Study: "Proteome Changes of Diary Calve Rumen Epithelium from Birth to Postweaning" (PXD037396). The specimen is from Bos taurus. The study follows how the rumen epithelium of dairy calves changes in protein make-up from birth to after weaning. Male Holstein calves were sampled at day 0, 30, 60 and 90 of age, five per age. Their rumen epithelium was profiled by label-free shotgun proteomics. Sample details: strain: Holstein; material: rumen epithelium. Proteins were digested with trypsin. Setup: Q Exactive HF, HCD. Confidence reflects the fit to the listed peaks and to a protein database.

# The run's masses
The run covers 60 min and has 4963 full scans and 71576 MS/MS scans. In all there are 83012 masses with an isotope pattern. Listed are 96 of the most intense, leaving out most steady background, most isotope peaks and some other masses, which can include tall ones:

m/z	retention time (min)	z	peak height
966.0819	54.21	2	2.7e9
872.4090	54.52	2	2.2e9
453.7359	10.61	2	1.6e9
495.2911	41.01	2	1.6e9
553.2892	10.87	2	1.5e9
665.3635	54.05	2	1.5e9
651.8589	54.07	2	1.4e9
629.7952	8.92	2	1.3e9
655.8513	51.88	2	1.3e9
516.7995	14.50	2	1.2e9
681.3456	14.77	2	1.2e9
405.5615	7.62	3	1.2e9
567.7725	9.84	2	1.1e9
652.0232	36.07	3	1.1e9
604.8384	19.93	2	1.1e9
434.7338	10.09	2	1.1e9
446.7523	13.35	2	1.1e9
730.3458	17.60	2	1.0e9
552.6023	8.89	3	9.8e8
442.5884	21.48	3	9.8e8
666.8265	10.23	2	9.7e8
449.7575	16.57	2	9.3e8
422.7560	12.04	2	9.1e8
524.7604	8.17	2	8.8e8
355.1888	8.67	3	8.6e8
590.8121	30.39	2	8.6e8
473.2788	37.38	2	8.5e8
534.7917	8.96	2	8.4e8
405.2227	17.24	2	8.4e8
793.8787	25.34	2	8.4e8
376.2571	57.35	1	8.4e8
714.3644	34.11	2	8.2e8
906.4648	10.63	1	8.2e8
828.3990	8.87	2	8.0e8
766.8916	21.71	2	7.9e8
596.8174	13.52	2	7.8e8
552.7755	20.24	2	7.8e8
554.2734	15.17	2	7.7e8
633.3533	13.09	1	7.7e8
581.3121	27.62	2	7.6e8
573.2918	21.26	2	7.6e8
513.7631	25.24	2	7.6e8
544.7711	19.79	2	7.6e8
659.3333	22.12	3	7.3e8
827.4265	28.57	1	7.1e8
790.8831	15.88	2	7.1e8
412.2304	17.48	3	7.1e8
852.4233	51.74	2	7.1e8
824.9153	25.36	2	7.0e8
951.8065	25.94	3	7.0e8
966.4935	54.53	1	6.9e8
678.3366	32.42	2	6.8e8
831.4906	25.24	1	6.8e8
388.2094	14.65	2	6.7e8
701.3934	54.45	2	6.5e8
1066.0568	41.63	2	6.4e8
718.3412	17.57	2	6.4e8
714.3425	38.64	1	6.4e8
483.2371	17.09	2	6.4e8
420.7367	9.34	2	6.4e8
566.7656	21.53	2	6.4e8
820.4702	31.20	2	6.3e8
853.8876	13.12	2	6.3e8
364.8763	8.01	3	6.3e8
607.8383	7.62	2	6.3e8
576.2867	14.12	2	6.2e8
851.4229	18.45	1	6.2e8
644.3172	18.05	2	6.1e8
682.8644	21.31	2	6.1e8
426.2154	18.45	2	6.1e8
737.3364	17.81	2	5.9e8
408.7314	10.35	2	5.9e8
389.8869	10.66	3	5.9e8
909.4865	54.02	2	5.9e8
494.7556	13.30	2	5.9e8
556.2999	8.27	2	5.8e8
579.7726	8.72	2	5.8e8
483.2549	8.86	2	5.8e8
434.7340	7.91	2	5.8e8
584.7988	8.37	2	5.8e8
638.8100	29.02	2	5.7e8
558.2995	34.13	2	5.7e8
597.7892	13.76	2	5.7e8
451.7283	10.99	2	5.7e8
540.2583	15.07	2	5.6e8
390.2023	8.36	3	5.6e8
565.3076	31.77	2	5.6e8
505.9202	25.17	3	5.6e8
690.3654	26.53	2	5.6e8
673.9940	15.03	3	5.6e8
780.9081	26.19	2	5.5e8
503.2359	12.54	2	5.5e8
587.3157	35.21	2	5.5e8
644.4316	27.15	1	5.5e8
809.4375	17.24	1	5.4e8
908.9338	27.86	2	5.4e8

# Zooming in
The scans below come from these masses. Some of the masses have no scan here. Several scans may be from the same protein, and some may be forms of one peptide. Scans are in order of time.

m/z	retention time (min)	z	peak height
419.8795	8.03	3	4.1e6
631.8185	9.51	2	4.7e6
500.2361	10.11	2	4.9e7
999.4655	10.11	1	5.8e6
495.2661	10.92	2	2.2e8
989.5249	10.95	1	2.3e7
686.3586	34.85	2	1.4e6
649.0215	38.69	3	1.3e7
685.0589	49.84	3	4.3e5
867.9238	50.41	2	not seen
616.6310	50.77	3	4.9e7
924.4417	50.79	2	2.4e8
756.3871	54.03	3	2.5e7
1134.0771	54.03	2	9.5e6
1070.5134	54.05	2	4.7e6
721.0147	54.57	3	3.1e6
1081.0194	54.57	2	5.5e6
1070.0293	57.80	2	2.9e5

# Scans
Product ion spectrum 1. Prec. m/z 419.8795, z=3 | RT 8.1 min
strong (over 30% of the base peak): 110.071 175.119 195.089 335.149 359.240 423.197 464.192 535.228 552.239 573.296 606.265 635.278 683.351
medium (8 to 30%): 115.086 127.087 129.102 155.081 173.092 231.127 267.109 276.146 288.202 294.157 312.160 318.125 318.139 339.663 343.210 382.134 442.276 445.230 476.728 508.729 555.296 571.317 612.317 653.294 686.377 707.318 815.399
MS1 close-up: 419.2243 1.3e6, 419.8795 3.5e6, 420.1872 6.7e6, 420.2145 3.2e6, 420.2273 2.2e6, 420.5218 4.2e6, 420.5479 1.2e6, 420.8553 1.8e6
Hits:
  LKHEN[+0.9840]EM[+15.9949]ALR, probability 95%
Ions assigned: 175.119 -> y1, 288.202 -> y2, 359.240 -> y3, 508.729 -> y8²⁺, 312.160 -> b5²⁺, 442.276 -> y4-CH4SO, 571.317 -> y5-CH4SO, 476.728 -> y8-CH4SO²⁺, 110.071 -> Imm-H

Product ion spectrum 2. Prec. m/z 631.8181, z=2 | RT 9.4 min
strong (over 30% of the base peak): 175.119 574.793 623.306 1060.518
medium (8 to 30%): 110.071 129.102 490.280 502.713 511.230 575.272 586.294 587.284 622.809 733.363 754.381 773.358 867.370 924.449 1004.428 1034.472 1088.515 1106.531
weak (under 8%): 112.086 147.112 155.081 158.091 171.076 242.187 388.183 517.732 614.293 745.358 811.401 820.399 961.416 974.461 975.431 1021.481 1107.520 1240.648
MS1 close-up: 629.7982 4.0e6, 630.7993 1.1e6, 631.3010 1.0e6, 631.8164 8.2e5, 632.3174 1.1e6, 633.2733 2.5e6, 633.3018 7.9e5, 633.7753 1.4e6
Hits:
  LKHENEMALR with a sodium ion in place of a proton (+21.982 Da) (unlocalised), probability 90%
Ions assigned: 175.119 -> y1, 490.280 -> y4, 733.363 -> y6, 511.230 -> y8²⁺, 575.272 -> y9²⁺, 242.187 -> b2, 773.358 -> b6, 975.431 -> b8, 1088.515 -> b9, 158.091 -> y1-NH3, 867.370 -> y7-NH3, 1004.428 -> y8-NH3, 502.713 -> y8-NH3²⁺, 745.358 -> a6, 1060.518 -> a9, 622.809 -> prec-H2O²⁺, 623.306 -> prec-NH3²⁺, 110.071 -> Imm-H, 112.086 -> Imm-R-NH3

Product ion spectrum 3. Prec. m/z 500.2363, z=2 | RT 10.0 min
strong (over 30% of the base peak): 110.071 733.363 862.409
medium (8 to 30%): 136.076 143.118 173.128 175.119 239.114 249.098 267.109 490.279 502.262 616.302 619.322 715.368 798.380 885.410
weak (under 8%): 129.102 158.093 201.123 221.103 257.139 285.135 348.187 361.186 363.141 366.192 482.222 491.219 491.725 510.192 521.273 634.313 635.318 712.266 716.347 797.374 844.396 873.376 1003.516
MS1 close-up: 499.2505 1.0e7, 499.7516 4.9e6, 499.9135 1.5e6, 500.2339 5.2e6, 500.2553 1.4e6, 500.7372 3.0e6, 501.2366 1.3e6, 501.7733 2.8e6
Compared with scan 2, this peptide measures about 263.16 Da lighter. Recurring here: scan 2's y1, y4 and y6. Shifted by that mass: that scan's b6 to 510.192 (b4 here), b8 to 712.266 (b6 here).
Hits:
  HENEMALR, probability 99%
Ions assigned: 175.119 -> y1, 490.279 -> y4, 619.322 -> y5, 733.363 -> y6, 862.409 -> y7, 267.109 -> b2, 510.192 -> b4, 712.266 -> b6, 158.093 -> y1-NH3, 716.347 -> y6-NH3, 844.396 -> y7-H2O, 249.098 -> b2-H2O, 363.141 -> b3-H2O, 239.114 -> a2, 491.725 -> prec-NH3²⁺, 110.071 -> Imm-H

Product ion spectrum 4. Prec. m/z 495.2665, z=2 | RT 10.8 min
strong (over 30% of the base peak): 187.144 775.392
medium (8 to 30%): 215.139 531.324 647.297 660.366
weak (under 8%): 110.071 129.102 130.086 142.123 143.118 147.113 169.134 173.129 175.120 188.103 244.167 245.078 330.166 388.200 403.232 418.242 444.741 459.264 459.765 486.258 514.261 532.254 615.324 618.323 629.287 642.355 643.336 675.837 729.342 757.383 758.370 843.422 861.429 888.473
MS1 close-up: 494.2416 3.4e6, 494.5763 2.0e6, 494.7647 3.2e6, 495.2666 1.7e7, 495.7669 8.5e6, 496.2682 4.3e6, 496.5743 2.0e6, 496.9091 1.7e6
Hits:
  TIDELRDK, probability 99%
Ions assigned: 147.113 -> y1, 418.242 -> y3, 531.324 -> y4, 660.366 -> y5, 775.392 -> y6, 388.200 -> y6²⁺, 888.473 -> y7, 444.741 -> y7²⁺, 215.139 -> b2, 330.166 -> b3, 843.422 -> b7, 129.102 -> y1-H2O, 130.086 -> y1-NH3, 642.355 -> y5-H2O, 643.336 -> y5-NH3, 757.383 -> y6-H2O, 758.370 -> y6-NH3, 187.144 -> a2, 486.258 -> prec-H2O²⁺, 245.078 -> internal DE, 514.261 -> internal DELR

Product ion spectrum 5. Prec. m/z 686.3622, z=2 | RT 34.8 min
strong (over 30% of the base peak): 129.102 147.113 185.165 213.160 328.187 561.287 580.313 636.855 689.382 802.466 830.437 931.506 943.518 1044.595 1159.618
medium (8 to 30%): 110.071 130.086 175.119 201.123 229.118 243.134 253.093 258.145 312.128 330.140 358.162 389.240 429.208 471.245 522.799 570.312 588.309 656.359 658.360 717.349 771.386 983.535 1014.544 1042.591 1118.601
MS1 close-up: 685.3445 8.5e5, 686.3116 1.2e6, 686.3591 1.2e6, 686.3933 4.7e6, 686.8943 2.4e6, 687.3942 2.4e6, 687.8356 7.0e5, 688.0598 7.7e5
Hits:
  NSQVILEIDNAR, probability 99%
Ions assigned: 175.119 -> y1, 588.309 -> y5, 717.349 -> y6, 830.437 -> y7, 943.518 -> y8, 1042.591 -> y9, 330.140 -> b3, 429.208 -> b4, 312.128 -> b3-H2O, 358.162 -> internal EID, 471.245 -> internal LEID

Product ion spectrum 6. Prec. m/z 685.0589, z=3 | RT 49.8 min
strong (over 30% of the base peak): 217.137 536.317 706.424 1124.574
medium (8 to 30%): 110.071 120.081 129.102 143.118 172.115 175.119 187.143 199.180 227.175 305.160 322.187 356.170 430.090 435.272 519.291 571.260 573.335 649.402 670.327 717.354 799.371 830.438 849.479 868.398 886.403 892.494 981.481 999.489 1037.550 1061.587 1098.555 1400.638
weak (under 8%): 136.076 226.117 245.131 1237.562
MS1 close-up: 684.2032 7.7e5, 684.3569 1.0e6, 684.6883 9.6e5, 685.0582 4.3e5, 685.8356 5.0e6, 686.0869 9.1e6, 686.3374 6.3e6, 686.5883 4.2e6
Hits:
  ILAAAIKN[+0.9840]SQVILEIDNAR, probability 40%
  ILAAAIKNSQ[+0.9840]VILEIDNAR, probability 15%
Ions assigned under the best match: 175.119 -> y1, 717.354 -> y6, 830.438 -> y7, 227.175 -> b2, 199.180 -> a2

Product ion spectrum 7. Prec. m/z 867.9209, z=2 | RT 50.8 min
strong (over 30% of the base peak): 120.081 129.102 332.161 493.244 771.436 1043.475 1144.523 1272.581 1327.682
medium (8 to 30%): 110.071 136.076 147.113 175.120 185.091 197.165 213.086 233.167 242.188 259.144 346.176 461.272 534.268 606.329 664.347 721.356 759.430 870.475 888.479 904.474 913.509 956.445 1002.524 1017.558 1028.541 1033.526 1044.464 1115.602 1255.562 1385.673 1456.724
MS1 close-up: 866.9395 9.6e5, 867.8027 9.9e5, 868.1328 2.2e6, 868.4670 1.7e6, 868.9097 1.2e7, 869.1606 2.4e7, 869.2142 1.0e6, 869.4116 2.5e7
Hits:
  TTFLQTSSSTFGGGSTR, probability 90%
Ions assigned: 175.120 -> y1, 534.268 -> y6, 956.445 -> y10, 1043.475 -> y11, 1144.523 -> y12, 1272.581 -> y13, 1385.673 -> y14, 259.144 -> y2-NH3, 346.176 -> y3-NH3, 1255.562 -> y13-NH3, 185.091 -> b2-H2O, 332.161 -> b3-H2O, 120.081 -> Imm-F

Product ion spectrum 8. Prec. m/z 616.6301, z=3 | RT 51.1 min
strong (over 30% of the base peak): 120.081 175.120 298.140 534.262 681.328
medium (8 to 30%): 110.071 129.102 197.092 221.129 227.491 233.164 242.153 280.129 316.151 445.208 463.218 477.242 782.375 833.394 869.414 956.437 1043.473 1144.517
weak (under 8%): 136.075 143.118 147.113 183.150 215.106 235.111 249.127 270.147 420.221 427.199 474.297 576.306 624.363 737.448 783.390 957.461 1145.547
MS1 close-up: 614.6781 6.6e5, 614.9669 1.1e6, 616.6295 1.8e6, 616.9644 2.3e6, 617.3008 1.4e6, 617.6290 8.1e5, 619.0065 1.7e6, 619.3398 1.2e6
Against scan 7, the neutral mass is about 113.04 Da heavier. Recurring here: that scan's y1, y6, y10, y11 and y12.
Hits:
  [+42.0106]-ATTFLQTSSSTFGGGSTR, probability 99%
Ions assigned: 175.120 -> y1, 420.221 -> y4, 477.242 -> y5, 534.262 -> y6, 681.328 -> y7, 782.375 -> y8, 869.414 -> y9, 956.437 -> y10, 1043.473 -> y11, 1144.517 -> y12, 215.106 -> b2, 316.151 -> b3, 463.218 -> b4, 576.306 -> b5, 197.092 -> b2-H2O, 298.140 -> b3-H2O, 445.208 -> b4-H2O, 120.081 -> Imm-F

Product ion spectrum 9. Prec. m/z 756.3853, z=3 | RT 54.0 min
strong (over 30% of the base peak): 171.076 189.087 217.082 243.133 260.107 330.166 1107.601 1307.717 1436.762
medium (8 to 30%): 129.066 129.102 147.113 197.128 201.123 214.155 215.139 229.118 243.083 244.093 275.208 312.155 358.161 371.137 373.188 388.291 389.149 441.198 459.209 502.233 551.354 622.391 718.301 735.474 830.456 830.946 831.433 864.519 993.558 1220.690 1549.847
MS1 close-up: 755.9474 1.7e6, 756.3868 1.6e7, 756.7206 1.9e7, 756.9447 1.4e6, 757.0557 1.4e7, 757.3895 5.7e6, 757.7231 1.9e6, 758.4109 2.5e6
Hits:
  TDLEMQIESLNEELAYLKK, probability 99%
Ions assigned: 147.113 -> y1, 275.208 -> y2, 388.291 -> y3, 551.354 -> y4, 622.391 -> y5, 735.474 -> y6, 864.519 -> y7, 993.558 -> y8, 1107.601 -> y9, 1220.690 -> y10, 1307.717 -> y11, 1436.762 -> y12, 1549.847 -> y13, 217.082 -> b2, 330.166 -> b3, 459.209 -> b4, 718.301 -> b6, 129.102 -> y1-H2O, 830.456 -> y14-H2O²⁺, 830.946 -> y14-NH3²⁺, 312.155 -> b3-H2O, 441.198 -> b4-H2O, 189.087 -> a2, 201.123 -> internal SL, 215.139 -> internal LE-CO, 229.118 -> internal DL, 243.133 -> internal LE, 244.093 -> internal NE, 260.107 -> internal MQ, 358.161 -> internal DLE, 371.137 -> internal EMQ-H2O, 373.188 -> internal MQI, 389.149 -> internal EMQ, 502.233 -> internal LEMQ

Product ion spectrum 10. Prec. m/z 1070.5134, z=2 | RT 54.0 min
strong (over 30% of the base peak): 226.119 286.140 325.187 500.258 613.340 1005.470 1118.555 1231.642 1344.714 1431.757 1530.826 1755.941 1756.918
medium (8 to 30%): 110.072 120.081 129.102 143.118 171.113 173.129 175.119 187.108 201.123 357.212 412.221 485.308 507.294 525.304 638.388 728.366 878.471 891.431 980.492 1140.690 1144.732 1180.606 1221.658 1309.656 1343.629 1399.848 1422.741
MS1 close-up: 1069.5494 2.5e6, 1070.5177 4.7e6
Hits:
  TDLEMQIESLN[+0.9840]EELAYLK, probability 30%
  TVQTMKGRGNYQNC[+57.0215]PVMR, probability 15%
Ions assigned under the best match: 980.492 -> y8, 1180.606 -> y10, 1309.656 -> y11, 1422.741 -> y12, 129.102 -> y1-H2O

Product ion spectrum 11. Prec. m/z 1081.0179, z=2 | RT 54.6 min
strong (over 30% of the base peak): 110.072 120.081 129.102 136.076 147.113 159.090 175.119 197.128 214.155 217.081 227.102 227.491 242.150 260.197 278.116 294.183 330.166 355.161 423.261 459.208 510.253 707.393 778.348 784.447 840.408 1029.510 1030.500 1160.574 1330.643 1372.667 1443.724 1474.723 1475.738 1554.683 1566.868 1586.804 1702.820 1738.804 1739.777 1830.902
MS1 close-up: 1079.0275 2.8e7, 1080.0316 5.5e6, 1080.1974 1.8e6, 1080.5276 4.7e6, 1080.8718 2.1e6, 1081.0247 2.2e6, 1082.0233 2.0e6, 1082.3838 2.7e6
Against scan 9, this peptide measures about 106.11 Da lighter. Recurring here: scan 9's b2, b3, b4 and y1. Moved by the same mass: scan 9's y12 to 1330.643 (y11 here), y13 to 1443.724 (y12 here).
Hits:
  TDLEMQIESLNEELAYLK and a sodium ion in place of a proton (+21.982 Da), position not fixed by the fragments, probability 90%
Ions assigned: 147.113 -> y1, 260.197 -> y2, 423.261 -> y3, 1330.643 -> y11, 1443.724 -> y12, 1702.820 -> y14, 1030.500 -> y17²⁺, 217.081 -> b2, 330.166 -> b3, 459.208 -> b4, 1554.683 -> b13, 1738.804 -> b15, 129.102 -> y1-H2O, 136.076 -> Imm-Y

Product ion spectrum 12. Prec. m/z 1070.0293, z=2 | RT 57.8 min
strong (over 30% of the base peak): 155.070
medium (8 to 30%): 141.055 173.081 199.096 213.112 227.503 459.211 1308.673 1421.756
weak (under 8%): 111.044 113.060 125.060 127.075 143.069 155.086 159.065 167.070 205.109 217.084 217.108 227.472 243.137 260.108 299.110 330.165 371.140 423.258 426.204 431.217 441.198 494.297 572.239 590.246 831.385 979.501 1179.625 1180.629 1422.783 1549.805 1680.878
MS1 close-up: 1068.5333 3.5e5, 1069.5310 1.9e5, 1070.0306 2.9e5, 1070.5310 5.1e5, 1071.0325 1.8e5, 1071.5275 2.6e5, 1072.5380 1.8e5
Compared with scan 11, the neutral mass is about 21.98 Da lighter. Shared peaks include that scan's b2, b3, b4 and y3. Moved by the same mass: scan 11's y11 to 1308.673, y12 to 1421.756, y14 to 1680.878.
Hits:
  TDLEMQIESLNEELAYLK, probability 99%
Ions assigned: 423.258 -> y3, 494.297 -> y4, 979.501 -> y8, 1179.625 -> y10, 1308.673 -> y11, 1421.756 -> y12, 1549.805 -> y13, 1680.878 -> y14, 217.084 -> b2, 330.165 -> b3, 459.211 -> b4, 590.246 -> b5, 831.385 -> b7, 441.198 -> b4-H2O, 572.239 -> b5-H2O, 431.217 -> a4, 1180.629 -> y10+i

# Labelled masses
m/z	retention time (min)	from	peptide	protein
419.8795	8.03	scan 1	LKHEN[+0.9840]EM[+15.9949]ALR	KRT15
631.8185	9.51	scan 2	LKHENEMALR and a sodium ion in place of a proton (+21.982 Da), position not fixed by the fragments	KRT15
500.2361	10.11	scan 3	HENEMALR	KRT15
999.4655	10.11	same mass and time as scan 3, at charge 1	HENEMALR	KRT15
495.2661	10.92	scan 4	TIDELRDK	KRT15
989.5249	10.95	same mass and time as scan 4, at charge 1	TIDELRDK	KRT15
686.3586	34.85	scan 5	NSQVILEIDNAR	KRT15
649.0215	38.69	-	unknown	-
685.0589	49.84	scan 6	ILAAAIKN[+0.9840]SQVILEIDNAR (only a guess)	KRT15, if the peptide is right
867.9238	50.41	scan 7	TTFLQTSSSTFGGGSTR	KRT15
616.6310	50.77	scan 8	[+42.0106]-ATTFLQTSSSTFGGGSTR	KRT15
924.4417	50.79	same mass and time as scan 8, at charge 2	[+42.0106]-ATTFLQTSSSTFGGGSTR	KRT15
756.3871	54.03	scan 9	TDLEMQIESLNEELAYLKK	KRT15
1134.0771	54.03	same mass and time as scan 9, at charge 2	TDLEMQIESLNEELAYLKK	KRT15
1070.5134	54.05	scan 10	TDLEMQIESLN[+0.9840]EELAYLK (only a guess)	KRT15, if the peptide is right
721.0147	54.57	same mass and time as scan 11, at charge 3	TDLEMQIESLNEELAYLK and a sodium ion in place of a proton (+21.982 Da), position not fixed by the fragments	KRT15
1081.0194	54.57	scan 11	TDLEMQIESLNEELAYLK, carrying a sodium ion in place of a proton (+21.982 Da) at an undetermined site	KRT15
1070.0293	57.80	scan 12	TDLEMQIESLNEELAYLK	KRT15

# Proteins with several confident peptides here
- Scans 1, 2, 3, 4, 5, 7, 8, 9, 11 and 12: 8 peptides of KRT15 protein (KRT15, Q17QL7). These scans cover residues 2-19, 157-164, 172-183, 191-200 and 222-240 of its 453 residues. Scans 6 and 10 may belong here too.